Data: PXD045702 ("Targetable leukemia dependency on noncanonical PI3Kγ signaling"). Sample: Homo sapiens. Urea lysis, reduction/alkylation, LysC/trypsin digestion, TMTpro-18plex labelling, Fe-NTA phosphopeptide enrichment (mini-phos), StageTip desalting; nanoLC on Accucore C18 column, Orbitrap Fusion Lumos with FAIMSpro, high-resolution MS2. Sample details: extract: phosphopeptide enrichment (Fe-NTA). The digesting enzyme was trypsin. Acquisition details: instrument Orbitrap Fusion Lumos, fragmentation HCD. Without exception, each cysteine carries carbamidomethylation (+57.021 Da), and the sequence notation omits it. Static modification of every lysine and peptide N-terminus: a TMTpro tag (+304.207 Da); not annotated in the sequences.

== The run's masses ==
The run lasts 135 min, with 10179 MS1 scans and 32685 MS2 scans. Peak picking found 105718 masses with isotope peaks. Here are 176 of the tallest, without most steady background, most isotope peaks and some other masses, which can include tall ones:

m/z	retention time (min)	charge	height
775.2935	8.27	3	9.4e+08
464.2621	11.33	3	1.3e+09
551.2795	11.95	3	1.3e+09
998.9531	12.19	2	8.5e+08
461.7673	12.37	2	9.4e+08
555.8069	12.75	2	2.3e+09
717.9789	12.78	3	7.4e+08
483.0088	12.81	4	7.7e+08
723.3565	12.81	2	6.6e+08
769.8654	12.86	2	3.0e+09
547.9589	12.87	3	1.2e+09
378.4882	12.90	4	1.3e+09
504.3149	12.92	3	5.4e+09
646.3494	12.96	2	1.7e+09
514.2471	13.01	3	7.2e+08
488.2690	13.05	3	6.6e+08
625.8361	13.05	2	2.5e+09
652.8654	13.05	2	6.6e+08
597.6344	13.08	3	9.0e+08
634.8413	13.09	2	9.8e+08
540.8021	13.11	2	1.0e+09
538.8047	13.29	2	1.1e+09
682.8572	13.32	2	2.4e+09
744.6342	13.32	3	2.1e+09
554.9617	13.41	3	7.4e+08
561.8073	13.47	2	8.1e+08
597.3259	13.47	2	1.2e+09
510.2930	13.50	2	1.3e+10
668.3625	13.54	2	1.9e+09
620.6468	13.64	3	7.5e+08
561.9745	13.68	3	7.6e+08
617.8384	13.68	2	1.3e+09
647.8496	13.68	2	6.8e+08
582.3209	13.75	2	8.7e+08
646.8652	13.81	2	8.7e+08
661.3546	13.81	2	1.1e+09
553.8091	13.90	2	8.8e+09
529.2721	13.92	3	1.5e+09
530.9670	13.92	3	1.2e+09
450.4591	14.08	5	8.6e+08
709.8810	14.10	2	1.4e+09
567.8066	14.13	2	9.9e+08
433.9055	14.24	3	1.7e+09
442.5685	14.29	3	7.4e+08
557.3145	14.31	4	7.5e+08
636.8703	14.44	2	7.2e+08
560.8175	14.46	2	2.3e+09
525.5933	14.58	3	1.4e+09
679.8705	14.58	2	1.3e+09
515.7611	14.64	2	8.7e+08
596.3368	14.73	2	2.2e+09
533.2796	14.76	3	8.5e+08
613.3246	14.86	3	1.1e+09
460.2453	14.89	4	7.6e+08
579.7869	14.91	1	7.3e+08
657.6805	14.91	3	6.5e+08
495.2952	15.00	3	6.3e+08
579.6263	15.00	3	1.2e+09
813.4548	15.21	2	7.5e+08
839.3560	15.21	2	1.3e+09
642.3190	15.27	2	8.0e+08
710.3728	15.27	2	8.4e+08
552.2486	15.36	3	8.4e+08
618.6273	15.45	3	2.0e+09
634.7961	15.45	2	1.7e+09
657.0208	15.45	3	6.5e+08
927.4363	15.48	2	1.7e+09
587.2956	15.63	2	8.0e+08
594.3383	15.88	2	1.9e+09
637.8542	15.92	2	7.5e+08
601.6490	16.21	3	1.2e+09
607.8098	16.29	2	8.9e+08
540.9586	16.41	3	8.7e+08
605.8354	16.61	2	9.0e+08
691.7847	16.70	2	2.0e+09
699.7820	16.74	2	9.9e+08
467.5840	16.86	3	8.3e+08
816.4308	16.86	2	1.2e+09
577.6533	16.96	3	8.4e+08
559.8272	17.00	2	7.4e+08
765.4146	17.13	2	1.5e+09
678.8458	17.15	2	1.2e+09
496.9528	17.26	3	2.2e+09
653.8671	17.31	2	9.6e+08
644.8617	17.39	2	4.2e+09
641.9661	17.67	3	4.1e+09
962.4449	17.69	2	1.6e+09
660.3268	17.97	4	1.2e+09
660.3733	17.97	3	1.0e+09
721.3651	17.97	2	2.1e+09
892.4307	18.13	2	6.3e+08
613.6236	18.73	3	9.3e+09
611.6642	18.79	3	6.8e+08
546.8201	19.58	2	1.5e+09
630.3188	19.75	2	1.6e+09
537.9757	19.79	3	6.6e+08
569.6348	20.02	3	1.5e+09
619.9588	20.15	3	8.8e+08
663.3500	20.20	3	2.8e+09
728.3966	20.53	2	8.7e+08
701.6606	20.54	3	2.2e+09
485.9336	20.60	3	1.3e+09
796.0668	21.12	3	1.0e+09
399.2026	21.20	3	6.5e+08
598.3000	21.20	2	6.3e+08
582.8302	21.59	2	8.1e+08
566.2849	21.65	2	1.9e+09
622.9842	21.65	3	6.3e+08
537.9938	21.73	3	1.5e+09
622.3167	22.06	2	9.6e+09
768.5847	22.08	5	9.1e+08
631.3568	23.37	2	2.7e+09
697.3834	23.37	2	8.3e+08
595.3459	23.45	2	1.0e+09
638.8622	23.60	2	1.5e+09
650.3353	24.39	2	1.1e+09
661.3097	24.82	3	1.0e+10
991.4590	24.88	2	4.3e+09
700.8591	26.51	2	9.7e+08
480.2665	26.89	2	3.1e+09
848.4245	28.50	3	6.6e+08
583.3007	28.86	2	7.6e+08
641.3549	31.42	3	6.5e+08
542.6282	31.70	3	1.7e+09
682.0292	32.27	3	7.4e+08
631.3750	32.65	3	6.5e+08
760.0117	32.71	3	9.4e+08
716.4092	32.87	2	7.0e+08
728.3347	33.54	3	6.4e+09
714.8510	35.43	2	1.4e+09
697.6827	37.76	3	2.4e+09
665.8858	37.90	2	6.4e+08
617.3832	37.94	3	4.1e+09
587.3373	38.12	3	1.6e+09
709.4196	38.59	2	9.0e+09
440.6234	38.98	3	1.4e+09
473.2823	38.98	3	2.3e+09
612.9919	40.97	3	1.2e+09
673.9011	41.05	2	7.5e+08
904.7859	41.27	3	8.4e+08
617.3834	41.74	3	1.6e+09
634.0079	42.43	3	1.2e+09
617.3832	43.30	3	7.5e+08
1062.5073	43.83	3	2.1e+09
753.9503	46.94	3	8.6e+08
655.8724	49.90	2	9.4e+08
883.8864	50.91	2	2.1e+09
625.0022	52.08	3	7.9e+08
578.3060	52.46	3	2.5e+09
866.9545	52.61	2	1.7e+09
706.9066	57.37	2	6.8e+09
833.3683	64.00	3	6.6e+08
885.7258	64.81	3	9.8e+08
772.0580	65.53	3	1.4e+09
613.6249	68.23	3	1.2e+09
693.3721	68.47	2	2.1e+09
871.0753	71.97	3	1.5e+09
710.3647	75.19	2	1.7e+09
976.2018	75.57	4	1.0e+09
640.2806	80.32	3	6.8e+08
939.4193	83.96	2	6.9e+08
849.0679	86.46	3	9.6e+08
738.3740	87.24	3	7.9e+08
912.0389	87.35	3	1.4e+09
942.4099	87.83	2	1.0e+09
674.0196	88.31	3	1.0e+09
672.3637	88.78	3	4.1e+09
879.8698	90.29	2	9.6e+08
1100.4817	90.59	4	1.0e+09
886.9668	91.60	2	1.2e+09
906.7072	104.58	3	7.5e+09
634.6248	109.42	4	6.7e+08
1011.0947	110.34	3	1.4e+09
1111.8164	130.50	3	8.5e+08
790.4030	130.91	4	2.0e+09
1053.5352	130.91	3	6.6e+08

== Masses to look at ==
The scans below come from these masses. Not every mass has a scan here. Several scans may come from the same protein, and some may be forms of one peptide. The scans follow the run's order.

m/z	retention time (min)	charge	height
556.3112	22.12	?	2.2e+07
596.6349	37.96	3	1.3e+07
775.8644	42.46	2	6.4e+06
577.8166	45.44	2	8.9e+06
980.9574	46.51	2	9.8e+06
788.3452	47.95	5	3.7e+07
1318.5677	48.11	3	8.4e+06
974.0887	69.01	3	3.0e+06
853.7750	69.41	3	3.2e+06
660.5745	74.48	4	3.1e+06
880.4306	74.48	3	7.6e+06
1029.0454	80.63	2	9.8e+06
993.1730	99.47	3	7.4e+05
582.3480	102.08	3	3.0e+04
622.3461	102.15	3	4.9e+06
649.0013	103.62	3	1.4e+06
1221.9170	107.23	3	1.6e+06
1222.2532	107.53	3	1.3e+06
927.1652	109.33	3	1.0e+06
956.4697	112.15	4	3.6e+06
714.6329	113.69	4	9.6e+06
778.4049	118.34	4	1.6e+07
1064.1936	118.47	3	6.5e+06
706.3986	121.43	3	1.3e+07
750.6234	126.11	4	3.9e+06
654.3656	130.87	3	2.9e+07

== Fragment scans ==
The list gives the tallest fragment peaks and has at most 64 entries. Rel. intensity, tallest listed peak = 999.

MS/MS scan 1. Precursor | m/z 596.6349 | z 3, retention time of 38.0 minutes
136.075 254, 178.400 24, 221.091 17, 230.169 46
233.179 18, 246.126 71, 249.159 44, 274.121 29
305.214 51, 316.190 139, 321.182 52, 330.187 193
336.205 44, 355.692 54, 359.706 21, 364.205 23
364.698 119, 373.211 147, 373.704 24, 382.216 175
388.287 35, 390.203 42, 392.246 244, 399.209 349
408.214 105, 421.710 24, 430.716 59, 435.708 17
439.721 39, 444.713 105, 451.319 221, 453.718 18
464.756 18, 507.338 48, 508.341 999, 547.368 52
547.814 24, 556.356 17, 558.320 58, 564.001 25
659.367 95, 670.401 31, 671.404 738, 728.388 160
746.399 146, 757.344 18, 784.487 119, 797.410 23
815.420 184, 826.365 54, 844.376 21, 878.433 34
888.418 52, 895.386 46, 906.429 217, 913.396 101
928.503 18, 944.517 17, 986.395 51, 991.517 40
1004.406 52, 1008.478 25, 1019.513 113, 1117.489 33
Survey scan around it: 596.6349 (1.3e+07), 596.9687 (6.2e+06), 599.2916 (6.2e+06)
Annotation: 508.341 (y2+), 671.404 (y3+), 136.075 (imm Y), 392.246 (b1+), 451.319 (y1+), 906.429 (b6-H3PO4+), 746.399 (b5-H3PO4+), 784.487 (y4+), 1019.513 (b7-H3PO4+), 659.367 (b4-H3PO4+), 246.126 (CL-CO internal), 558.320 (b3-H3PO4+), 826.365 (b5-H2O+), 1004.406 (b6+), 305.214 (cleaved tag), 986.395 (b6-H2O+), 336.205 (y3++), 1117.489 (b7+), 274.121 (CL internal), 844.376 (b5+), 757.344 (b4+), 221.091 (YG internal), 944.517 (y5+)
Sequence: SPS(+79.97)TSCLYGK [90%]
Source protein: PH domain leucine-rich repeat-containing protein phosphatase 2 (PHLPP2, Q6ZVD8)

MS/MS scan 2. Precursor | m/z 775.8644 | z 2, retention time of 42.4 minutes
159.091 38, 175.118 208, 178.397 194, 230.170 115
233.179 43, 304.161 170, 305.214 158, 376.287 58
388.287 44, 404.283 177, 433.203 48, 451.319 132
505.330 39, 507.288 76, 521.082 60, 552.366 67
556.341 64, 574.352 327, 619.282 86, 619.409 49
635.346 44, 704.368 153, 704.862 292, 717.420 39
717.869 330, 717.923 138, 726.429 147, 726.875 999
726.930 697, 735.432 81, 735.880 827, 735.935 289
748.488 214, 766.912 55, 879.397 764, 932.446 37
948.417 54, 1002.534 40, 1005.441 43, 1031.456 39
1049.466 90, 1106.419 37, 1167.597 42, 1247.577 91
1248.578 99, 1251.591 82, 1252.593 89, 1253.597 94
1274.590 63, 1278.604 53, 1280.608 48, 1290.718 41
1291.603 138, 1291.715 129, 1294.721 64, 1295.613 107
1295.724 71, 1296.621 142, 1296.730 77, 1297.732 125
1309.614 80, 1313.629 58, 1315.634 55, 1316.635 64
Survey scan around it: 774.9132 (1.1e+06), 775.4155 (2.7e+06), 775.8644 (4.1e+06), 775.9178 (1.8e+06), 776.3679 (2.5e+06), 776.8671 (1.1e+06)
Annotation: 726.875 (p-H3PO4++), 879.397 (y6+), 574.352 (b3-H3PO4+), 175.118 (y1+), 404.283 (b1+), 304.161 (y2+), 305.214 (cleaved tag), 1049.466 (y8-H3PO4+), 619.282 (y4+), 376.287 (a1+), 948.417 (y7-H3PO4+), 433.203 (y3+), 505.330 (b2+), 159.091 (imm W), 932.446 (b5+)
Sequence: VTS(+79.97)PYWEER [99%]
Source protein: Ubiquitin carboxyl-terminal hydrolase CYLD (CYLD, Q9NQC7)

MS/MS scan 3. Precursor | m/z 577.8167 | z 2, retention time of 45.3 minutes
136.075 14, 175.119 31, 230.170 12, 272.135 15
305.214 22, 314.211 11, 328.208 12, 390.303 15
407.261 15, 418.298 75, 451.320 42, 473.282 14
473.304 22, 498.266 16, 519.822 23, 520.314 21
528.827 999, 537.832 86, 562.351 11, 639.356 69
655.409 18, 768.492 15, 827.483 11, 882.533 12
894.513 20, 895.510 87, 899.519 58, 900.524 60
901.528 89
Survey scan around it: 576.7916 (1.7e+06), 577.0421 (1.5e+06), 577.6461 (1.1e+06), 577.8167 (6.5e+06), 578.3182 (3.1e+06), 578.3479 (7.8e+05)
Annotation: 528.827 (p-H3PO4++), 418.298 (b1+), 639.356 (y6-H3PO4+), 175.119 (y1+), 305.214 (cleaved tag), 655.409 (b4-H3PO4+), 390.303 (a1+), 272.135 (y2-NH3+), 768.492 (b5-H3PO4+), 473.282 (y4+), 882.533 (b6-H3PO4+)
Sequence: LPS(+79.97)ALNR [99%]
Source protein: CREB-regulated transcription coactivator 2 (CRTC2, Q53ET0)

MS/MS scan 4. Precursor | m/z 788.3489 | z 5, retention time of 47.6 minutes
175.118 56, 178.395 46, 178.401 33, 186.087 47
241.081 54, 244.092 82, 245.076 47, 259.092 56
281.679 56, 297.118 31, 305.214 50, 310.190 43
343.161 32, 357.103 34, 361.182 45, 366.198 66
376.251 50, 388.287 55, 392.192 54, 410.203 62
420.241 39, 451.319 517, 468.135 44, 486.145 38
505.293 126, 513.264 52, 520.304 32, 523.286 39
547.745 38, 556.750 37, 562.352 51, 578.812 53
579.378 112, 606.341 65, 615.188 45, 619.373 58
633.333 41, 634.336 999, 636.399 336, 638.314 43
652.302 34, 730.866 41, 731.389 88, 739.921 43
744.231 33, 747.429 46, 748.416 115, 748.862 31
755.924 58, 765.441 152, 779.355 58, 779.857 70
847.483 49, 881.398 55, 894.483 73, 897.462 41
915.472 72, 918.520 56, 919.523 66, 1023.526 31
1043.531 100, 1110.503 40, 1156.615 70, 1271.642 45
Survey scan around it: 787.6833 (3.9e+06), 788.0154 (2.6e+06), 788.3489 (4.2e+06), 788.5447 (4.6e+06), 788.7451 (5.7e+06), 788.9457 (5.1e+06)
Annotation: 634.336 (b3+), 451.319 (y1+), 636.399 (y3+), 765.441 (y4+), 505.293 (b2+), 748.416 (y4-NH3+), 579.378 (y2+), 1043.531 (b7+), 731.389 (b4+), 244.092 (DQ internal), 894.483 (y5+), 915.472 (b6+), 1156.615 (b8+), 606.341 (a3+), 410.203 (PPSQ internal), 619.373 (y3-NH3+), 281.679 (y2-NH3++), 259.092 (EE internal), 241.081 (EE-H2O internal), 562.352 (y2-NH3+), 376.251 (b1+), 305.214 (cleaved tag), 186.087 (GQ internal), 245.076 (DE internal), 747.429 (y4-H2O+), 1271.642 (b9+), 310.190 (y3-NH3++), 638.314 (PPSQLD internal), 897.462 (b6-H2O+), 523.286 (PPSQL internal), 343.161 (VQD internal), 1023.526 (y6+)
Sequence: AEEPPSQLDQDTQVQDMDEGS(+79.97)DDEEEGQK [65%] / AEEPPSQLDQDT(+79.97)QVQDMDEGSDDEEEGQK [35%]
The fragments leave the site open.
Source protein: Splicing factor 3A subunit 1 (SF3A1, Q15459)

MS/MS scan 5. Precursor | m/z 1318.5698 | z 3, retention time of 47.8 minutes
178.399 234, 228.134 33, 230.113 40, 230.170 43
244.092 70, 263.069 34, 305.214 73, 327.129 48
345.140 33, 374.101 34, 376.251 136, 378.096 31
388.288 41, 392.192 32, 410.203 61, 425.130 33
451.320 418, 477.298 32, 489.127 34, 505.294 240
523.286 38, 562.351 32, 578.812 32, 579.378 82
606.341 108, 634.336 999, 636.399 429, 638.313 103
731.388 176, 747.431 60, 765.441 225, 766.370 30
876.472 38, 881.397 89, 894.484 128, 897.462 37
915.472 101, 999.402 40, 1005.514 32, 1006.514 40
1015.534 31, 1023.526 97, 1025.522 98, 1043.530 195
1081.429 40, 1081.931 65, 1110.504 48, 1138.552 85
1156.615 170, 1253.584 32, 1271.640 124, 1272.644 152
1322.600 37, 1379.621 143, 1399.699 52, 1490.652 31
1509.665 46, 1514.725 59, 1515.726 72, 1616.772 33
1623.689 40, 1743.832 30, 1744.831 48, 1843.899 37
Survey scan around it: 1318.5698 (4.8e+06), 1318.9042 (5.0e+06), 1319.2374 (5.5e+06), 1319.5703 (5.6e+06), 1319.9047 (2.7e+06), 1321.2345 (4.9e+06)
Annotation: 634.336 (b3+), 636.399 (y3+), 451.320 (y1+), 505.294 (b2+), 765.441 (y4+), 1043.530 (b7+), 731.388 (b4+), 1156.615 (b8+), 1272.644 (b9+ iso1), 1379.621 (y10-H3PO4+), 376.251 (b1+), 894.484 (y5+), 1271.640 (b9+), 606.341 (a3+), 638.313 (PPSQLD internal), 915.472 (b6+), 1025.522 (b7-H2O+), 1023.526 (y6+), 1138.552 (y7+), 579.378 (y2+), 305.214 (cleaved tag), 1515.726 (b11+ iso1), 244.092 (DQ internal), 410.203 (PPSQ internal), 747.431 (y4-H2O+), 1514.725 (b11+), 1399.699 (b10+), 1744.831 (b13+ iso1), 327.129 (QDT-H2O internal), 230.113 (TQ internal), 1006.514 (y6-H2O+ iso1), 1623.689 (y12-H3PO4+), 523.286 (PPSQL internal), 876.472 (y5-H2O+), 897.462 (b6-H2O+), 1322.600 (y9-H3PO4+), 263.069 (DM(+15.99) internal), 228.134 (QV internal), 345.140 (QDT internal), 1253.584 (y8+), 477.298 (a2+), 1005.514 (y6-H2O+), 562.351 (y2-NH3+), 1015.534 (a7+), 378.096 (DM(+15.99)D internal), 1743.832 (b13+)
Sequence: AEEPPSQLDQDTQVQDM(+15.99)DEGS(+79.97)DDEEEGQK [99%]
Source protein: Splicing factor 3A subunit 1 (SF3A1, Q15459)

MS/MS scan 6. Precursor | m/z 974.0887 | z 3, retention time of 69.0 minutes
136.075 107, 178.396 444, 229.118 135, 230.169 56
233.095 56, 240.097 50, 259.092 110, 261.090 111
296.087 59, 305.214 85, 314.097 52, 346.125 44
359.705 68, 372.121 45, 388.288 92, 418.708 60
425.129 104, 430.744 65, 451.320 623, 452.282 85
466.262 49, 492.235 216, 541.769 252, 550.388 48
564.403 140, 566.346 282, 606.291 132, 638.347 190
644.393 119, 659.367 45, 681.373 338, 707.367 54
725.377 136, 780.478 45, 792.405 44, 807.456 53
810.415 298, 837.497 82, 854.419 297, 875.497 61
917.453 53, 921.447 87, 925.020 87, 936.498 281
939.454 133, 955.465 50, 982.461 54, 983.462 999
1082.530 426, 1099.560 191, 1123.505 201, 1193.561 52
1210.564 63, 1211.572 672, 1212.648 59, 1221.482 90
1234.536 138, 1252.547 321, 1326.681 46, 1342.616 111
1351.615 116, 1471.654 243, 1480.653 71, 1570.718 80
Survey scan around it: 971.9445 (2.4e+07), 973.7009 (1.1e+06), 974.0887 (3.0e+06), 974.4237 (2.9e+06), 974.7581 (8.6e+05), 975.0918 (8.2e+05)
Annotation: 983.462 (b6+), 1211.572 (b8+), 451.320 (y1+), 1082.530 (b7+), 681.373 (y3+), 1252.547 (y8-H3PO4+), 810.415 (y4+), 854.419 (b5+), 566.346 (y2+), 1471.654 (b10+), 1123.505 (y7-H3PO4+), 638.347 (b3+), 725.377 (b4+), 229.118 (EV internal), 939.454 (y5+), 1351.615 (y9-H3PO4+), 1342.616 (b9+), 261.090 (EM internal), 259.092 (EE internal), 1221.482 (y7+), 921.447 (y5-H2O+), 452.282 (b1+), 305.214 (cleaved tag), 1570.718 (b11+), 1480.653 (y10-H3PO4+), 233.095 (EM-CO internal), 707.367 (b4-H2O+), 1193.561 (b8-H2O+), 955.465 (a6+), 792.405 (y4-H2O+), 346.125 (ESE internal)
Sequence: FGESEEVEMEVES(+79.97)DEEDDK [99%]
Source protein: Splicing factor 3A subunit 1 (SF3A1, Q15459)

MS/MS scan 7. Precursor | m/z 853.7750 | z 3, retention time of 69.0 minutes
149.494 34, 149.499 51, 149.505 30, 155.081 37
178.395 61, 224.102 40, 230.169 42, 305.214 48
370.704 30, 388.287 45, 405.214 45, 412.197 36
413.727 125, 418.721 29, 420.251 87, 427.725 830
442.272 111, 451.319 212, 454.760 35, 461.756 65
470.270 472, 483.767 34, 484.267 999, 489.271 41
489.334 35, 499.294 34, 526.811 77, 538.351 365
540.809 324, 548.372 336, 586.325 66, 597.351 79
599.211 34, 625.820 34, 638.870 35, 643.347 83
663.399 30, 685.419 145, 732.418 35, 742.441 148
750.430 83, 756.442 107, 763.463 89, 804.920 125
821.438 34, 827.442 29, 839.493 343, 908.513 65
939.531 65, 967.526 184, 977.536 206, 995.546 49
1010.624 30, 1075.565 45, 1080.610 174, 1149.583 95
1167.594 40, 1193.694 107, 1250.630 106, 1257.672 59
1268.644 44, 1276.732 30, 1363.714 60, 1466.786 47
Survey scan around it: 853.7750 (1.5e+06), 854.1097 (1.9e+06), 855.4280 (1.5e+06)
Annotation: 484.267 (b7++), 427.725 (b6++), 538.351 (y2+), 839.493 (y5+), 540.809 (b8++), 451.319 (y1+), 967.526 (b7+), 1080.610 (b8+), 742.441 (y4+), 685.419 (y3+), 442.272 (b1+), 1193.694 (b9+), 420.251 (y5++), 643.347 (b4+), 597.351 (b9++), 586.325 (b3+), 908.513 (y6-H3PO4+), 939.531 (a7+), 995.546 (y7-H3PO4+), 305.214 (cleaved tag), 1466.786 (b12+), 1268.644 (y10-H3PO4+), 1167.594 (y9-H3PO4+), 155.081 (GP internal), 454.760 (y6-H3PO4++), 638.870 (b10-H2O++), 499.294 (b2+), 370.704 (b5++), 1276.732 (b10-H2O+), 418.721 (b6-H2O++)
Sequence: HGSGPNIILTGDSS(+79.97)PGFSK [98%]
Source protein: CREB-regulated transcription coactivator 2 (CRTC2, Q53ET0)

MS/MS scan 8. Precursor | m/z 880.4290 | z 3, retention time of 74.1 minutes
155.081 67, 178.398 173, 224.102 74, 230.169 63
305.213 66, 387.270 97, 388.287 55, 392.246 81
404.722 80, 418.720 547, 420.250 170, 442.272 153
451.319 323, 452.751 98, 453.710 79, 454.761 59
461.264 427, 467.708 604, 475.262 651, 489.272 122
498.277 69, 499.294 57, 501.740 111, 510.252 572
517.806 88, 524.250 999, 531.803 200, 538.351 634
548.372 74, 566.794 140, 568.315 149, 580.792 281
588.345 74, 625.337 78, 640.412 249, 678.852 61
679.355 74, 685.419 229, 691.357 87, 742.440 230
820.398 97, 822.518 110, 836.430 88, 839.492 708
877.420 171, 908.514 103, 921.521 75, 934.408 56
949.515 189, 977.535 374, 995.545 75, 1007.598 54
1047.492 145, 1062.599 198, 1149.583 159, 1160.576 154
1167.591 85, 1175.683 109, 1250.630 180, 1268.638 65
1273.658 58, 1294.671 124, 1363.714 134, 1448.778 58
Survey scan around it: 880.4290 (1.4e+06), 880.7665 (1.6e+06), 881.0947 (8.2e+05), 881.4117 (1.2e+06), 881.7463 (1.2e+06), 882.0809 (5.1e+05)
Compared with scan 7, this peptide measures about 79.96 Da heavier. Shared peaks include that scan's b1+, b2+, y1+, y2+, y3+, y4+, y5+ and y5++. Moved by the same mass, divided by the ion's charge: scan 7's b6++ to 467.708, b7+ to 1047.492, b7++ to 524.250, b8+ to 1160.576, b8++ to 580.792.
Annotation: 524.250 (b7++), 839.492 (y5+), 475.262 (b7-H3PO4++), 538.351 (y2+), 467.708 (b6++), 418.720 (b6-H3PO4++), 451.319 (y1+), 580.792 (b8++), 742.440 (y4+), 685.419 (y3+), 531.803 (b8-H3PO4++), 1062.599 (b8-H3PO4+), 949.515 (b7-H3PO4+), 420.250 (y5++), 1160.576 (b8+), 442.272 (b1+), 568.315 (b3-H3PO4+), 1047.492 (b7+), 1175.683 (b9-H3PO4+), 908.514 (y6-H3PO4+), 836.430 (b6-H3PO4+), 1167.591 (y9-H3PO4+), 625.337 (b4-H3PO4+), 995.545 (y7-H3PO4+), 588.345 (b9-H3PO4++), 679.355 (b10-H2O++ iso1), 498.277 (y7-H3PO4++), 155.081 (GP internal), 305.213 (cleaved tag), 1268.638 (y10-H3PO4+), 678.852 (b10-H2O++), 454.761 (y6-H3PO4++), 1448.778 (b12-H3PO4+), 1273.658 (b9+), 499.294 (b2+), 934.408 (b6+)
Sequence: HGS(+79.97)GPNIILTGDSS(+79.97)PGFSK [98%]
Source protein: CREB-regulated transcription coactivator 2 (CRTC2, Q53ET0)

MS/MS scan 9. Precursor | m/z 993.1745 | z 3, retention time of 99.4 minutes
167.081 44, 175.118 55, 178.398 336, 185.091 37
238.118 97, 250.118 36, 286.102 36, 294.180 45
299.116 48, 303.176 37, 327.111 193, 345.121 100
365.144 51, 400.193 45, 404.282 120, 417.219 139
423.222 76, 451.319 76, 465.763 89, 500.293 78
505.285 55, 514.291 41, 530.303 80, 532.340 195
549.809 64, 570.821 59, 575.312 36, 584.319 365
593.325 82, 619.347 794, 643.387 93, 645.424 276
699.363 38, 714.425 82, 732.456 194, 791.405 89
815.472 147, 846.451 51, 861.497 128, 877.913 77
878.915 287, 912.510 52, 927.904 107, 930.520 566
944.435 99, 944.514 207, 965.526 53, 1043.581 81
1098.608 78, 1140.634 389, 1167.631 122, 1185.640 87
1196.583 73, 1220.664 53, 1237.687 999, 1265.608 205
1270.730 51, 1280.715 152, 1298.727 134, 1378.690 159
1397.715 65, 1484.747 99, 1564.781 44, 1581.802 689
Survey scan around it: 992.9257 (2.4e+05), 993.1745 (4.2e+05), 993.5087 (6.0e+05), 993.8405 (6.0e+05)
Annotation: 1237.687 (y11+), 619.347 (y11++), 1581.802 (y14+), 930.520 (b6-H3PO4+), 1140.634 (y10+), 645.424 (b3+), 944.514 (y8+), 1265.608 (b9-H2O+), 532.340 (b2+), 732.456 (b4+), 327.111 (PSC-H2O internal), 1378.690 (b10-H2O+), 815.472 (y7+), 417.219 (y3+), 1298.727 (b10-H3PO4+), 861.497 (b5+), 404.282 (b1+), 345.121 (PSC internal), 1484.747 (y13+), 643.387 (y5+), 791.405 (y14++), 1185.640 (b9-H3PO4+), 714.425 (y6+), 1043.581 (y9+), 530.303 (y4+), 1098.608 (b8-H3PO4+), 423.222 (PPVE internal), 1196.583 (b8+), 1397.715 (y12+), 570.821 (y10++), 175.118 (y1+), 1220.664 (y11-NH3+), 400.193 (y3-NH3+), 294.180 (PPV internal), 167.081 (PS-H2O internal), 1564.781 (y14-NH3+), 699.363 (y12++), 185.091 (PS internal), 303.176 (y2+)
Sequence: VQLSES(+79.97)PASLPSCPPVETALINQR [99%]
Source protein: Isoform 2 of Autophagy-related protein 2 homolog A (ATG2A, Q2TAZ0-3)

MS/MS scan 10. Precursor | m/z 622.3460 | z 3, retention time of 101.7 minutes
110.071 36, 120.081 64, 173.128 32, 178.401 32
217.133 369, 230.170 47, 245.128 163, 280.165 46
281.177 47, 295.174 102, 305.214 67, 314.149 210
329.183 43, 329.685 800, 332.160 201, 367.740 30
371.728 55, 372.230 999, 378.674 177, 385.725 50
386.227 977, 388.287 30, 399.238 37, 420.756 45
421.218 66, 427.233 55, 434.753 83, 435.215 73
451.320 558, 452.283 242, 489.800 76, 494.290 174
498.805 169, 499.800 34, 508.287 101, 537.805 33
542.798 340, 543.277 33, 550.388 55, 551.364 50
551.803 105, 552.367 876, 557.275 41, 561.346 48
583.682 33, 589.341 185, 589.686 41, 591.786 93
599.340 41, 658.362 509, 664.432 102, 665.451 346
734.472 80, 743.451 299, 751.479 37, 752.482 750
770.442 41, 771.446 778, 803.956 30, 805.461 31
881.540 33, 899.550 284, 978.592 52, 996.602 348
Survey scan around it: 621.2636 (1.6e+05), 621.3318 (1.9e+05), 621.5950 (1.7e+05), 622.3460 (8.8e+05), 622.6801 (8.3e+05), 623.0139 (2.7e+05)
Annotation: 386.227 (b4-H3PO4++), 552.367 (y2+), 329.685 (b3-H3PO4++), 771.446 (b4-H3PO4+), 752.482 (y4+), 451.320 (y1+), 658.362 (b3-H3PO4+), 217.133 (PF-CO internal), 996.602 (y6+), 665.451 (y3+), 899.550 (y5+), 452.283 (b1+), 314.149 (PFS-H2O internal), 332.160 (PFS internal), 589.341 (b2+), 378.674 (b3++), 498.805 (y6++), 245.128 (PF internal), 551.803 (b7-H3PO4++), 295.174 (b2++), 508.287 (b6-H3PO4++), 591.786 (b7-H2O++), 434.753 (b5-H3PO4++), 734.472 (y4-H2O+), 489.800 (y6-H2O++), 435.215 (b4++), 305.214 (cleaved tag), 120.081 (imm F), 978.592 (y6-H2O+), 561.346 (a2+), 557.275 (b6++), 589.686 (p-H3PO4+++), 110.071 (imm H), 881.540 (y5-H2O+), 367.740 (y4-H2O++)
Sequence: FHS(+79.97)LPFSLTK [99%]
Source protein: Ubiquitin carboxyl-terminal hydrolase CYLD (CYLD, Q9NQC7)

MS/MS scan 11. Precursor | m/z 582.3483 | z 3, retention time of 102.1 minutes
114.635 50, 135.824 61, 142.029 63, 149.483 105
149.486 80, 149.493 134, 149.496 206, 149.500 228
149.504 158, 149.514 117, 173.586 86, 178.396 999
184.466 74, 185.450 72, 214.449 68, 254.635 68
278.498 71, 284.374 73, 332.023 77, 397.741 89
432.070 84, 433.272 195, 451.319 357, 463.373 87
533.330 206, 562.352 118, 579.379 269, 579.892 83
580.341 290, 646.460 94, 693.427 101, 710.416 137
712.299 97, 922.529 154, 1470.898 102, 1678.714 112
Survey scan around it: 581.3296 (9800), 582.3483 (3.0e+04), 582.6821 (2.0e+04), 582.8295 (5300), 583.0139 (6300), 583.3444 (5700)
Annotation: 451.319 (y1+), 580.341 (b2+), 579.379 (y2+), 433.272 (b1+), 922.529 (b5+), 710.416 (y3+), 562.352 (y2-NH3+), 693.427 (b3+)
Sequence: QFLTQLMQK [99%]
Source protein: Splicing factor 3A subunit 1 (SF3A1, Q15459)

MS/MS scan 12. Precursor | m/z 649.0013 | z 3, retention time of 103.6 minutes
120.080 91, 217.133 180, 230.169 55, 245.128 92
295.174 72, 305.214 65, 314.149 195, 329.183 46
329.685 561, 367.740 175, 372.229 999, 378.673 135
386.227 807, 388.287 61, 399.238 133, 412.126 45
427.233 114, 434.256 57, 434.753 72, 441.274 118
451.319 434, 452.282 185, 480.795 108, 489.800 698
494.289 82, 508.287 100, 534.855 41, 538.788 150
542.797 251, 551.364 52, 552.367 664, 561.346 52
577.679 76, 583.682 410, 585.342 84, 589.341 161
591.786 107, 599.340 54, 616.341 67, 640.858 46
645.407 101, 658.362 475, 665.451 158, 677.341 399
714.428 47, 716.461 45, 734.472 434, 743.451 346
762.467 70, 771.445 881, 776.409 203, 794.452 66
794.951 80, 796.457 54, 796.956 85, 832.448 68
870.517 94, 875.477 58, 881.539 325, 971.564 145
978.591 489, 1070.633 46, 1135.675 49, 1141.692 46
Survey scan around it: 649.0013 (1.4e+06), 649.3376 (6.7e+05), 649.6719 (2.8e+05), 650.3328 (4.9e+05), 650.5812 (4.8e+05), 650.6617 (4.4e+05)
Compared with scan 10, the neutral mass is about 79.97 Da heavier. Recurring here: scan 10's b1+, b2+, b2++, b3++, y1+, y2+ and y3+. Moved by the same mass, divided by the ion's charge: scan 10's y4+ to 832.448, y6++ to 538.788.
Annotation: 771.445 (b4-H3PO4+), 386.227 (b4-H3PO4++), 489.800 (y6-H3PO4++), 552.367 (y2+), 329.685 (b3-H3PO4++), 978.591 (y6-H3PO4+), 658.362 (b3-H3PO4+), 451.319 (y1+), 734.472 (y4-H3PO4+), 881.539 (y5-H3PO4+), 452.282 (b1+), 217.133 (PF-CO internal), 367.740 (y4-H3PO4++), 589.341 (b2+), 665.451 (y3+), 538.788 (y6++), 378.673 (b3++), 441.274 (y5-H3PO4++), 591.786 (b7-H3PO4++), 508.287 (b6-H3PO4++), 245.128 (PF internal), 120.080 (imm F), 434.753 (b5-H3PO4++), 295.174 (b2++), 832.448 (y4+), 616.341 (p-H3PO4+++), 305.214 (cleaved tag), 561.346 (a2+), 412.126 (PFS(+79.97) internal)
Sequence: FHS(+79.97)LPFS(+79.97)LTK [99%]
Source protein: Ubiquitin carboxyl-terminal hydrolase CYLD (CYLD, Q9NQC7)

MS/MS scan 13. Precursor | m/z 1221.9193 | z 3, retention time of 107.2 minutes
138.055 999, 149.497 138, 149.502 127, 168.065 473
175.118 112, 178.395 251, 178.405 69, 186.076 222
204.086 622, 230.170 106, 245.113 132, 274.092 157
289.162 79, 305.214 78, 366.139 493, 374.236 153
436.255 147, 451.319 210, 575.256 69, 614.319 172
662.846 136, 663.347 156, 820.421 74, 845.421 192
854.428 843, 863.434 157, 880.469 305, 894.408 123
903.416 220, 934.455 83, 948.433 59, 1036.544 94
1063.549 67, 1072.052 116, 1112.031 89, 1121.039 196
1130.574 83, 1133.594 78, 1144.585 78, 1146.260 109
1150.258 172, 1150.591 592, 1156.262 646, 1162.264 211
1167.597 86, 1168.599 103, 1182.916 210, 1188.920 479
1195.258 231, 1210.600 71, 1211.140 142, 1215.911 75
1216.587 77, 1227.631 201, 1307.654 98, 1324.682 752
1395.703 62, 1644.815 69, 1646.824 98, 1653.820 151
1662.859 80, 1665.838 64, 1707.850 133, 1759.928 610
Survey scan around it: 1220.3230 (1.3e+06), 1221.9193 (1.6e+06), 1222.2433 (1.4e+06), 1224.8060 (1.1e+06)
Annotation: 1324.682 (y12+), 1759.928 (y16+), 1188.920 (p-H3PO4+++), 880.469 (y16++), 903.416 (b13-H3PO4++), 1227.631 (y11+), 1121.039 (b17-H3PO4++), 614.319 (y11++), 663.347 (y12++ iso1), 436.255 (PPLQ internal), 662.846 (y12++), 175.118 (y1+), 1307.654 (y12-NH3+), 1036.544 (y19-H3PO4++), 1167.597 (y21-H3PO4++), 934.455 (y8+), 1130.574 (y10+), 289.162 (y2+), 305.214 (cleaved tag), 1133.594 (b8-H3PO4+), 1216.587 (y21++), 1215.911 (p-NH3+++), 820.421 (y7+), 1210.600 (y11-NH3+), 1395.703 (b10-H3PO4+)
Sequence: S(+79.97)LTEISTDFDRSS(+79.97)PPLQPPPVNSLTTENR isolated at M+1 [80%] / S(+79.97)LTEISTDFDRS(+79.97)SPPLQPPPVNSLTTENR isolated at M+1 [10%]
The fragments leave the site open.
Source protein: Ubiquitin carboxyl-terminal hydrolase CYLD (CYLD, Q9NQC7)

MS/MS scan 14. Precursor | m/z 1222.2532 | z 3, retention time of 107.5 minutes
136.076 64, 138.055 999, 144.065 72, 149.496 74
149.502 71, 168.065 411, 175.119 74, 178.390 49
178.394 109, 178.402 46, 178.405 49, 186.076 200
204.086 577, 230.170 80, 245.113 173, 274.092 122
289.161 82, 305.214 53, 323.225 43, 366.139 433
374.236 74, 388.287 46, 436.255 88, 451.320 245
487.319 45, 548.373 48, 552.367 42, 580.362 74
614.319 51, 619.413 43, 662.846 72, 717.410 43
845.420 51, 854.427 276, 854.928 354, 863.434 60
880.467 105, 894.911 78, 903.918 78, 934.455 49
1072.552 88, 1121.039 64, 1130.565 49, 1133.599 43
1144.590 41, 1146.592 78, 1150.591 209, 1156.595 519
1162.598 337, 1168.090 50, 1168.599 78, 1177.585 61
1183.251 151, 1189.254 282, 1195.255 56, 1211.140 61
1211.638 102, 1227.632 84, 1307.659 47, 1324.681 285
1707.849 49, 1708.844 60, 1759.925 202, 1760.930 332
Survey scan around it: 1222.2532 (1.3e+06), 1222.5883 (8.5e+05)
Annotation: 1760.930 (y16+ iso1), 1324.681 (y12+), 1759.925 (y16+), 880.467 (y16++), 1227.632 (y11+), 289.161 (y2+), 175.119 (y1+), 662.846 (y12++), 1121.039 (b17-H3PO4++), 305.214 (cleaved tag), 614.319 (y11++), 934.455 (y8+), 1307.659 (y12-NH3+), 487.319 (b2-H3PO4+), 1133.599 (b8-H3PO4+), 717.410 (b4-H3PO4+)
Sequence: S(+79.97)LTEISTDFDRSS(+79.97)PPLQPPPVNSLTTENR isolated at M+2 [70%] / S(+79.97)LTEISTDFDRS(+79.97)SPPLQPPPVNSLTTENR isolated at M+2 [10%]
The fragments leave the site open.
Source protein: Ubiquitin carboxyl-terminal hydrolase CYLD (CYLD, Q9NQC7), if the peptide is right

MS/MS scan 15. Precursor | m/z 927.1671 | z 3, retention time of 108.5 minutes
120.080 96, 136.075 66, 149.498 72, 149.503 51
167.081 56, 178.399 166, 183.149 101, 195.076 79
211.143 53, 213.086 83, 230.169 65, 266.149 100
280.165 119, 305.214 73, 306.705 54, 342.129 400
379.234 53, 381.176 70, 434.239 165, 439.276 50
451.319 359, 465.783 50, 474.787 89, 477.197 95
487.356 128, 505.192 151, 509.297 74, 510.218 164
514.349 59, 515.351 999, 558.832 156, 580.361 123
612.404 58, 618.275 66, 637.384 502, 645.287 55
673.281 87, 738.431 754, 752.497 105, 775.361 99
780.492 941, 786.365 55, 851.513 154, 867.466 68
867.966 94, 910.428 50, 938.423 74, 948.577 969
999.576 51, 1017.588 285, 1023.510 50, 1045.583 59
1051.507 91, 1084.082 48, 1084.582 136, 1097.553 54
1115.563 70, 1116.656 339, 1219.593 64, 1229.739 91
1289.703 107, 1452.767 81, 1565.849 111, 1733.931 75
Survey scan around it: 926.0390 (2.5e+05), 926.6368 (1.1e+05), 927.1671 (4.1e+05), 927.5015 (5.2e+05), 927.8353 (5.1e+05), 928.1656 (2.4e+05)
Annotation: 515.351 (b2+), 948.577 (b7+), 780.492 (b5+), 738.431 (y4+), 637.384 (y3+), 342.129 (PDE internal), 451.319 (y1+), 1116.656 (y8-H3PO4+), 1017.588 (y7-H3PO4+), 434.239 (PPAPA internal), 510.218 (PAPDE internal), 558.832 (y8-H3PO4++), 851.513 (y5+), 505.192 (PDEY internal), 487.356 (a2+), 580.361 (y2+), 1565.849 (b12+), 1289.703 (b10+), 752.497 (a5+), 183.149 (LP-CO internal), 266.149 (PPA internal), 867.966 (y13-H3PO4++ iso1), 1229.739 (y9-H3PO4+), 474.787 (y6++), 673.281 (PAPDEY internal), 213.086 (PD internal), 1452.767 (b11+), 1733.931 (b14-H3PO4+), 509.297 (y7-H3PO4++), 305.214 (cleaved tag), 1115.563 (y7+), 381.176 (PAPD internal), 867.466 (y13-H3PO4++), 136.075 (imm Y), 618.275 (PDEYL internal), 612.404 (b3+), 1097.553 (y7-H2O+), 211.143 (LP internal), 379.234 (LPPA internal), 465.783 (y6-H2O++), 1084.082 (y18-H3PO4++)
Sequence: PLPPAPAPDEYLVS(+79.97)PITGEK [99%]
Source protein: Splicing factor 3A subunit 1 (SF3A1, Q15459)

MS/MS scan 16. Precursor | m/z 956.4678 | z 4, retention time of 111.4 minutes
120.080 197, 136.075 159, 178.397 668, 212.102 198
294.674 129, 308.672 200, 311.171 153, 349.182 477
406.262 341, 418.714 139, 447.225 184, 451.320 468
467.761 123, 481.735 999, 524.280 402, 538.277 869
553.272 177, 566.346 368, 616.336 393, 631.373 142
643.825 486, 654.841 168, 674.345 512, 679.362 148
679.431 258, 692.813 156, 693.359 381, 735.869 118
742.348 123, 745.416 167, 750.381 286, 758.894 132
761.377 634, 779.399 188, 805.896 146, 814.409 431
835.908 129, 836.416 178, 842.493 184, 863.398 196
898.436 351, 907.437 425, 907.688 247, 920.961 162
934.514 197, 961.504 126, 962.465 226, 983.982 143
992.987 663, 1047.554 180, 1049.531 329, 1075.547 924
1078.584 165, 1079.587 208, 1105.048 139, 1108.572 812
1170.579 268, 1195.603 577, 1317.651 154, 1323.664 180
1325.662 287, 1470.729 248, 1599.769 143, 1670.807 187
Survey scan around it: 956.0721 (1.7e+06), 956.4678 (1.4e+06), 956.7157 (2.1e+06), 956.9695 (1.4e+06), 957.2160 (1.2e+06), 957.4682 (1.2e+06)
Annotation: 481.735 (b7-H3PO4++), 1075.547 (b8-H3PO4+), 538.277 (b8-H3PO4++), 1108.572 (y10+), 992.987 (y19++), 761.377 (y7+), 1195.603 (y11+), 674.345 (y6+), 643.825 (b10-H3PO4++), 349.182 (y3+), 814.409 (b13-H3PO4++), 616.336 (b3+), 693.359 (b11-H3PO4++), 898.436 (y8+), 1049.531 (y20++), 1325.662 (y25++), 750.381 (b12-H3PO4++), 1170.579 (y22++), 1470.729 (y13+), 962.465 (b7-H3PO4+), 308.672 (b3++), 212.102 (PN internal), 120.080 (imm F), 863.398 (b13++), 779.399 (b4+), 1670.807 (y15+), 447.225 (b6++), 1323.664 (y12+), 836.416 (b5+), 553.272 (PNVNQ internal), 920.961 (y17++), 136.075 (imm Y), 692.813 (b10++), 311.171 (PNV internal), 1599.769 (y14+), 983.982 (y19-H2O++), 1105.048 (y21-NH3++), 418.714 (b5++), 835.908 (y15++), 742.348 (b11++), 735.869 (y13++)
Sequence: SSHYGGS(+79.97)LPNVNQIGSGLAEFQSPLHSPLDSSR [99%]
Source protein: CREB-regulated transcription coactivator 2 (CRTC2, Q53ET0)

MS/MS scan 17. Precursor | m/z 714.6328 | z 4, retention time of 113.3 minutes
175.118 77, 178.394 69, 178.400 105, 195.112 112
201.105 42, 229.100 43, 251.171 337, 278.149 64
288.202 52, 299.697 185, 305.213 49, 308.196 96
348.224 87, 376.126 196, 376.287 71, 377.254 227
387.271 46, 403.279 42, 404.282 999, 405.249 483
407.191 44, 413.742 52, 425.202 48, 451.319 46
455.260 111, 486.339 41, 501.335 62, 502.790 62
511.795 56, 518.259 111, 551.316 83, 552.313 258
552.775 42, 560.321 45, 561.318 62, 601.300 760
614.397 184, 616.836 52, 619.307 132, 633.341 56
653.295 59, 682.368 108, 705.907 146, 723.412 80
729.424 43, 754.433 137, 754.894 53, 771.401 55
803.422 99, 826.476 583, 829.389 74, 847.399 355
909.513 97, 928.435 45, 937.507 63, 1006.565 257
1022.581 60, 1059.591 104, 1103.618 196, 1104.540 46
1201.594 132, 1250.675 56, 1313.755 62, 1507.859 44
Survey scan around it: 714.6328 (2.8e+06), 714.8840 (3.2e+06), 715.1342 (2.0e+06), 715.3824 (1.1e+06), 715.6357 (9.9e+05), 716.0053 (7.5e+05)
Annotation: 404.282 (b1+), 601.300 (y10++), 826.476 (y7+), 405.249 (PPPL internal), 552.313 (y10-H3PO4++), 1006.565 (y9-H3PO4+), 1103.618 (y10-H3PO4+), 376.126 (PPT(+79.97) internal), 614.397 (y5+), 705.907 (y13-H3PO4++), 754.433 (y14-H3PO4++), 619.307 (PPPPET internal), 1201.594 (y10+), 195.112 (PP internal), 518.259 (PPPPE internal), 455.260 (y8-H3PO4++), 803.422 (y14++), 909.513 (y8-H3PO4+), 308.196 (PPL internal), 175.118 (y1+), 376.287 (a1+), 501.335 (b2+), 1313.755 (y12-H3PO4+), 1022.581 (b7+), 653.295 (PPETPM internal), 633.341 (PMPPPL internal), 1250.675 (b9+), 754.894 (y13++), 413.742 (y7++), 305.213 (cleaved tag), 425.202 (PPET internal), 1104.540 (y9+), 387.271 (y3+), 1507.859 (y14-H3PO4+), 729.424 (y6+), 229.100 (PM internal), 201.105 (PM-CO internal), 552.775 (y9++), 486.339 (y4+)
Sequence: VPPPPETPMPPPLPPT(+79.97)PDQVIVR [99%]
Source protein: Splicing factor 3A subunit 1 (SF3A1, Q15459)

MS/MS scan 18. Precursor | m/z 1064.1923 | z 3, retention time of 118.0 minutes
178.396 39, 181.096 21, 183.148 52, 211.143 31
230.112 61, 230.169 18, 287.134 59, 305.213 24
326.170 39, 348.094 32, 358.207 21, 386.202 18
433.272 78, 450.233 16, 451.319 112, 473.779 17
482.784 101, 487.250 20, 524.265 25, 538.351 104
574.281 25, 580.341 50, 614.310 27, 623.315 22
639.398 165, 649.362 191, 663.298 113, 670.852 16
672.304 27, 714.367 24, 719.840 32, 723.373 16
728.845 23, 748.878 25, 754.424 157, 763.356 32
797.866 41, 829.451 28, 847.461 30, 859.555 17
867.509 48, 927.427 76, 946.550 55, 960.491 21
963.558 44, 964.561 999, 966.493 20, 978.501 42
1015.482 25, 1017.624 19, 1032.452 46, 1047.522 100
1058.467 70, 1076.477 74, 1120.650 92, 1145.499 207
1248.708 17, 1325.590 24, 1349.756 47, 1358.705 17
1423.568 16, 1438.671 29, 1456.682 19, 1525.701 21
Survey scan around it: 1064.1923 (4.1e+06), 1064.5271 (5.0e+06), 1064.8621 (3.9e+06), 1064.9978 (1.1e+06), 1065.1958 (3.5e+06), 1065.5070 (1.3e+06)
Annotation: 964.561 (y6+), 1145.499 (b7-H3PO4+), 649.362 (b3-H3PO4+), 639.398 (y3+), 754.424 (y4+), 451.319 (y1+), 538.351 (y2+), 482.784 (y6++), 1120.650 (y8+), 433.272 (b1+), 927.427 (b5-H2O+), 1076.477 (b6+), 1058.467 (b6-H2O+), 230.112 (TQ internal), 287.134 (TQG internal), 946.550 (y6-H2O+), 183.148 (PL-CO internal), 580.341 (b2+), 867.509 (y5+), 1349.756 (y10+), 978.501 (b6-H3PO4+), 326.170 (PLD internal), 211.143 (PL internal), 847.461 (b5-H3PO4+), 305.213 (cleaved tag), 1456.682 (b10-H3PO4+), 386.202 (TQGV internal), 1248.708 (y9+), 473.779 (y6-H2O++), 1423.568 (b9-H2O+)
Sequence: QFS(+79.97)PTMS(+79.97)PTLSSITQGVPLDTSK [98%]
Source protein: CREB-regulated transcription coactivator 2 (CRTC2, Q53ET0)

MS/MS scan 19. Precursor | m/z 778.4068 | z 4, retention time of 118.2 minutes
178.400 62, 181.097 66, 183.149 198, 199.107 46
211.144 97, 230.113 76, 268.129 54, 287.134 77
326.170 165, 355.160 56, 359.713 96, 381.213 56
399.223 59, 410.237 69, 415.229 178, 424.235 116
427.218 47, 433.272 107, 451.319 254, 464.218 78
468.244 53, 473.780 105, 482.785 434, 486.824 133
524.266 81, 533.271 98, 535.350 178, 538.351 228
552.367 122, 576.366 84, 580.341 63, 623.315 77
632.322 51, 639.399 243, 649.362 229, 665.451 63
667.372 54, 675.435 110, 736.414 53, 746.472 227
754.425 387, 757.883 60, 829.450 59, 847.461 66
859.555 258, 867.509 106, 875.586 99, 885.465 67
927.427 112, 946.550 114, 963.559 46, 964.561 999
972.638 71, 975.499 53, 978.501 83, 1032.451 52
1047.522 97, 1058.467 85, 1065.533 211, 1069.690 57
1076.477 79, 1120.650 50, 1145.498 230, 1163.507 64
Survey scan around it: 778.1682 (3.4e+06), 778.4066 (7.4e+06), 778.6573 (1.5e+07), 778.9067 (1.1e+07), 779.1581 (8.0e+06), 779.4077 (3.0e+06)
Against scan 18, this peptide measures about 79.96 Da lighter. The peaks in common include scan 18's y1+, y2+, y3+, y4+, y5+, y6+, y6++ and y8+.
Annotation: 964.561 (y6+), 482.785 (y6++), 754.425 (y4+), 451.319 (y1+), 639.399 (y3+), 1145.498 (b7-H2O+), 649.362 (b3-H3PO4+), 538.351 (y2+), 1065.533 (b7-H3PO4+), 183.149 (PL-CO internal), 326.170 (PLD internal), 946.550 (y6-H2O+), 927.427 (b5-H2O+), 433.272 (b1+), 867.509 (y5+), 473.780 (y6-H2O++), 211.144 (PL internal), 1058.467 (b6-H2O+), 978.501 (b6-H3PO4+), 1076.477 (b6+), 287.134 (TQG internal), 230.113 (TQ internal), 847.461 (b5-H3PO4+), 181.097 (PT-H2O internal), 1163.507 (b7+), 580.341 (b2+), 399.223 (SPTL internal), 736.414 (y4-H2O+), 1120.650 (y8+), 427.218 (PLDT internal), 199.107 (PT internal)
Sequence: QFS(+79.97)PTMSPTLSSITQGVPLDTSK [98%]
Source protein: CREB-regulated transcription coactivator 2 (CRTC2, Q53ET0)

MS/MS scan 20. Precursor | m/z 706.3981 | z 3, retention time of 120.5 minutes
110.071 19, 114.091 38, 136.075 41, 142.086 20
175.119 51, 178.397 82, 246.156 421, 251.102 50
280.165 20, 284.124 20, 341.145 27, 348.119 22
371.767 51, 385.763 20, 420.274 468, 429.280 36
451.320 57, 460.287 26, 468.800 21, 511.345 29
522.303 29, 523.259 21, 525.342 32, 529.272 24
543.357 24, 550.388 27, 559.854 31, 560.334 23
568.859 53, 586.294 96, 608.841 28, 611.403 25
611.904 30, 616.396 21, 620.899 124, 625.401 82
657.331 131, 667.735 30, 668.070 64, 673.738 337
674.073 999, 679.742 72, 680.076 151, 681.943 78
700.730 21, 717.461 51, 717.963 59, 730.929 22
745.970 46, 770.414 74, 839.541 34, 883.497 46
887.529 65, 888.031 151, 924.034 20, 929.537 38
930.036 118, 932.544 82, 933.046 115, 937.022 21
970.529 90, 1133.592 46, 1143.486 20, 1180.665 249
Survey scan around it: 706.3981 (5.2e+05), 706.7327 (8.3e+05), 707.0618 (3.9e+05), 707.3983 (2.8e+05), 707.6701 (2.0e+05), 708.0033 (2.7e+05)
Annotation: 420.274 (b5-H3PO4++), 246.156 (y2+), 673.738 (p-H3PO4+++), 1180.665 (y12+), 657.331 (y7+), 586.294 (y6+), 970.529 (y10+), 625.401 (b9-H3PO4++), 681.943 (b10-H3PO4++), 770.414 (y8+), 887.529 (b15-H3PO4++), 717.963 (b11-H3PO4++ iso1), 568.859 (b8-H3PO4++), 717.461 (b11-H3PO4++), 175.119 (y1+), 745.970 (b12-H3PO4++), 883.497 (y9+), 839.541 (b5-H3PO4+), 525.342 (b7-H3PO4++), 608.841 (b8-H2O++), 341.145 (GPAD internal), 543.357 (b2-NH3+), 529.272 (y5+), 730.929 (b10++), 468.800 (b6-H3PO4++), 284.124 (PAD internal), 385.763 (b4++)
Sequence: RVPLS(+79.97)PLSLLAGPADAR [99%]
Source protein: CREB-regulated transcription coactivator 2 (CRTC2, Q53ET0)

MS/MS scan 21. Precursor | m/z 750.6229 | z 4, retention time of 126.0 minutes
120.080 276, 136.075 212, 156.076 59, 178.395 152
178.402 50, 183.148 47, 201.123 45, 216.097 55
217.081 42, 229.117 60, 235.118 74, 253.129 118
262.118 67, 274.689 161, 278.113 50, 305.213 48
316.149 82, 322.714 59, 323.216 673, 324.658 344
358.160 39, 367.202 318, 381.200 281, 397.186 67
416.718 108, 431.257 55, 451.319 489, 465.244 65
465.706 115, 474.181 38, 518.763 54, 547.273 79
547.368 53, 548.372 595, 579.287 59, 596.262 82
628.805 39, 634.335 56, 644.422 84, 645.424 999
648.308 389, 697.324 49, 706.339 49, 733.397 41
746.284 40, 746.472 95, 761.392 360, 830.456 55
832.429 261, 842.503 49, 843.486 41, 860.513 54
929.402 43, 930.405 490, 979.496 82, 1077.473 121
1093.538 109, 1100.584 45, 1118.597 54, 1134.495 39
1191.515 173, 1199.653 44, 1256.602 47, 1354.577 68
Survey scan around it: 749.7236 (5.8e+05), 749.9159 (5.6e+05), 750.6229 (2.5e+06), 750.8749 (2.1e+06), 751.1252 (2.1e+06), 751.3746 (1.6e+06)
Annotation: 645.424 (y3+), 323.216 (y3++), 548.372 (y2+), 930.405 (b5+), 451.319 (y1+), 648.308 (b3-H3PO4+), 761.392 (b4-H3PO4+), 120.080 (imm F), 832.429 (b5-H3PO4+), 136.075 (imm Y), 1191.515 (b8+), 274.689 (y2++), 1077.473 (b6+), 1093.538 (b8-H3PO4+), 746.472 (y4+), 316.149 (SEV internal), 979.496 (b6-H3PO4+), 1354.577 (b9+), 262.118 (FGG internal), 465.244 (b1+), 229.117 (EV internal), 579.287 (b2+), 216.097 (NT internal), 860.513 (y5+), 1118.597 (y7+), 278.113 (GGY internal), 842.503 (y5-H2O+), 305.213 (cleaved tag), 1256.602 (b9-H3PO4+), 1100.584 (y7-H2O+), 201.123 (LS internal), 1199.653 (y8-H2O+), 217.081 (SE internal), 843.486 (y5-NH3+), 746.284 (b3+), 1134.495 (b7+), 358.160 (VEE internal), 474.181 (EENT internal)
Sequence: CNS(+79.97)LAFGGYLSEVVEENTPPK [99%]
Source protein: Ubiquitin carboxyl-terminal hydrolase CYLD (CYLD, Q9NQC7)

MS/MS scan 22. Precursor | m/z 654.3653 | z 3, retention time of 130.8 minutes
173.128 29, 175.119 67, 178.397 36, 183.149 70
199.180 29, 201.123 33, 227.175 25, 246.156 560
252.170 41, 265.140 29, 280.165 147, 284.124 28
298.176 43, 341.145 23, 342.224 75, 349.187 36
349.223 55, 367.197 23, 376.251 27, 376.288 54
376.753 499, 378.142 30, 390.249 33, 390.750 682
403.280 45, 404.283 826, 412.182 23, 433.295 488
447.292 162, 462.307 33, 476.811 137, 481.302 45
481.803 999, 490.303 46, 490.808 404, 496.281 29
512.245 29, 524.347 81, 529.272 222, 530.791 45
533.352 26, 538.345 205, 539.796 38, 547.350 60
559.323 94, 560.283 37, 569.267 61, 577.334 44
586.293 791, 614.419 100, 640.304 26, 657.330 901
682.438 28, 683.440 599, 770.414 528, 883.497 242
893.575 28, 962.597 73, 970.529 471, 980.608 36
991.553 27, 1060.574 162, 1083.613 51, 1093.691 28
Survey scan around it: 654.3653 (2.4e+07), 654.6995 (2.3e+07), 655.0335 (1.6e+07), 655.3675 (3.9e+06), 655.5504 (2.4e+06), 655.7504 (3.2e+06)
Against scan 20, this peptide measures about 156.10 Da lighter. Shared peaks include scan 20's y1+, y2+, y5+, y6+, y7+, y8+, y9+ and y10+.
Annotation: 657.330 (y7+), 404.283 (b1+), 586.293 (y6+), 683.440 (b4-H3PO4+), 246.156 (y2+), 770.414 (y8+), 970.529 (y10+), 883.497 (y9+), 529.272 (y5+), 1060.574 (b7-H2O+), 280.165 (PLS-H2O internal), 614.419 (b3+), 524.347 (PLSLL internal), 175.119 (y1+), 569.267 (y6-NH3+), 376.288 (a1+), 1083.613 (y11+), 298.176 (PLS internal), 980.608 (b7-H3PO4+), 201.123 (LS internal), 378.142 (PLS(+79.97) internal), 512.245 (y5-NH3+), 265.140 (y5++), 173.128 (LS-CO internal), 199.180 (LL-CO internal), 1093.691 (b8-H3PO4+), 284.124 (PAD internal), 893.575 (b6-H3PO4+), 991.553 (b6+), 640.304 (y7-NH3+), 227.175 (LL internal), 341.145 (GPAD internal)
Sequence: VPLS(+79.97)PLSLLAGPADAR [99%]
Source protein: CREB-regulated transcription coactivator 2 (CRTC2, Q53ET0)

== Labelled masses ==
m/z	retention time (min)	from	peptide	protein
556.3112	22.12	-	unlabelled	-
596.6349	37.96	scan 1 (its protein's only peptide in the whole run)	SPS(+79.97)TSCLYGK	PHLPP2 (rests on one peptide)
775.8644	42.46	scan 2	VTS(+79.97)PYWEER	CYLD
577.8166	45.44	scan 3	LPS(+79.97)ALNR	CRTC2
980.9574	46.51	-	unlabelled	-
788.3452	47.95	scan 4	AEEPPSQLDQDTQVQDMDEGS(+79.97)DDEEEGQK (site uncertain)	SF3A1
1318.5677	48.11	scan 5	AEEPPSQLDQDTQVQDM(+15.99)DEGS(+79.97)DDEEEGQK	SF3A1
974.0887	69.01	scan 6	FGESEEVEMEVES(+79.97)DEEDDK	SF3A1
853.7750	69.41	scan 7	HGSGPNIILTGDSS(+79.97)PGFSK	CRTC2
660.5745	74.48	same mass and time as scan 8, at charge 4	HGS(+79.97)GPNIILTGDSS(+79.97)PGFSK	CRTC2
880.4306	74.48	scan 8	HGS(+79.97)GPNIILTGDSS(+79.97)PGFSK	CRTC2
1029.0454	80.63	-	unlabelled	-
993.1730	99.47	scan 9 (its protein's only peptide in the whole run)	VQLSES(+79.97)PASLPSCPPVETALINQR	ATG2A (rests on one peptide)
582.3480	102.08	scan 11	QFLTQLMQK	SF3A1
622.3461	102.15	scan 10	FHS(+79.97)LPFSLTK	CYLD
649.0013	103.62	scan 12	FHS(+79.97)LPFS(+79.97)LTK	CYLD
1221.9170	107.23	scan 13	S(+79.97)LTEISTDFDRSS(+79.97)PPLQPPPVNSLTTENR isolated at M+1 (site uncertain)	CYLD
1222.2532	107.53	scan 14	S(+79.97)LTEISTDFDRSS(+79.97)PPLQPPPVNSLTTENR isolated at M+2 (uncertain)	CYLD, if the peptide is right
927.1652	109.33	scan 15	PLPPAPAPDEYLVS(+79.97)PITGEK	SF3A1
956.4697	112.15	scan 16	SSHYGGS(+79.97)LPNVNQIGSGLAEFQSPLHSPLDSSR	CRTC2
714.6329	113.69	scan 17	VPPPPETPMPPPLPPT(+79.97)PDQVIVR	SF3A1
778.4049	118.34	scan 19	QFS(+79.97)PTMSPTLSSITQGVPLDTSK	CRTC2
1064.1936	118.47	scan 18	QFS(+79.97)PTMS(+79.97)PTLSSITQGVPLDTSK	CRTC2
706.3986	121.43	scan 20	RVPLS(+79.97)PLSLLAGPADAR	CRTC2
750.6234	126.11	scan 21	CNS(+79.97)LAFGGYLSEVVEENTPPK	CYLD
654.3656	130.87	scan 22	VPLS(+79.97)PLSLLAGPADAR	CRTC2

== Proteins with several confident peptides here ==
- Scans 2, 10, 12, 13 and 21: 4 peptides of Ubiquitin carboxyl-terminal hydrolase CYLD (CYLD, Q9NQC7). These scans cover residues 11-19, 387-425 and 558-578 of its 956 residues. Scan 14 may belong here too.
- Scans 3, 7, 8, 16, 18, 19, 20 and 22: 6 peptides of CREB-regulated transcription coactivator 2 (CRTC2, Q53ET0). These scans cover residues 64-96, 162-168, 429-445, 454-476 and 611-629 of its 693 residues.
- Scans 4, 5, 6, 11, 15 and 17: 5 peptides of Splicing factor 3A subunit 1 (SF3A1, Q15459). These scans cover residues 180-188, 317-335, 339-390 and 400-419 of its 793 residues.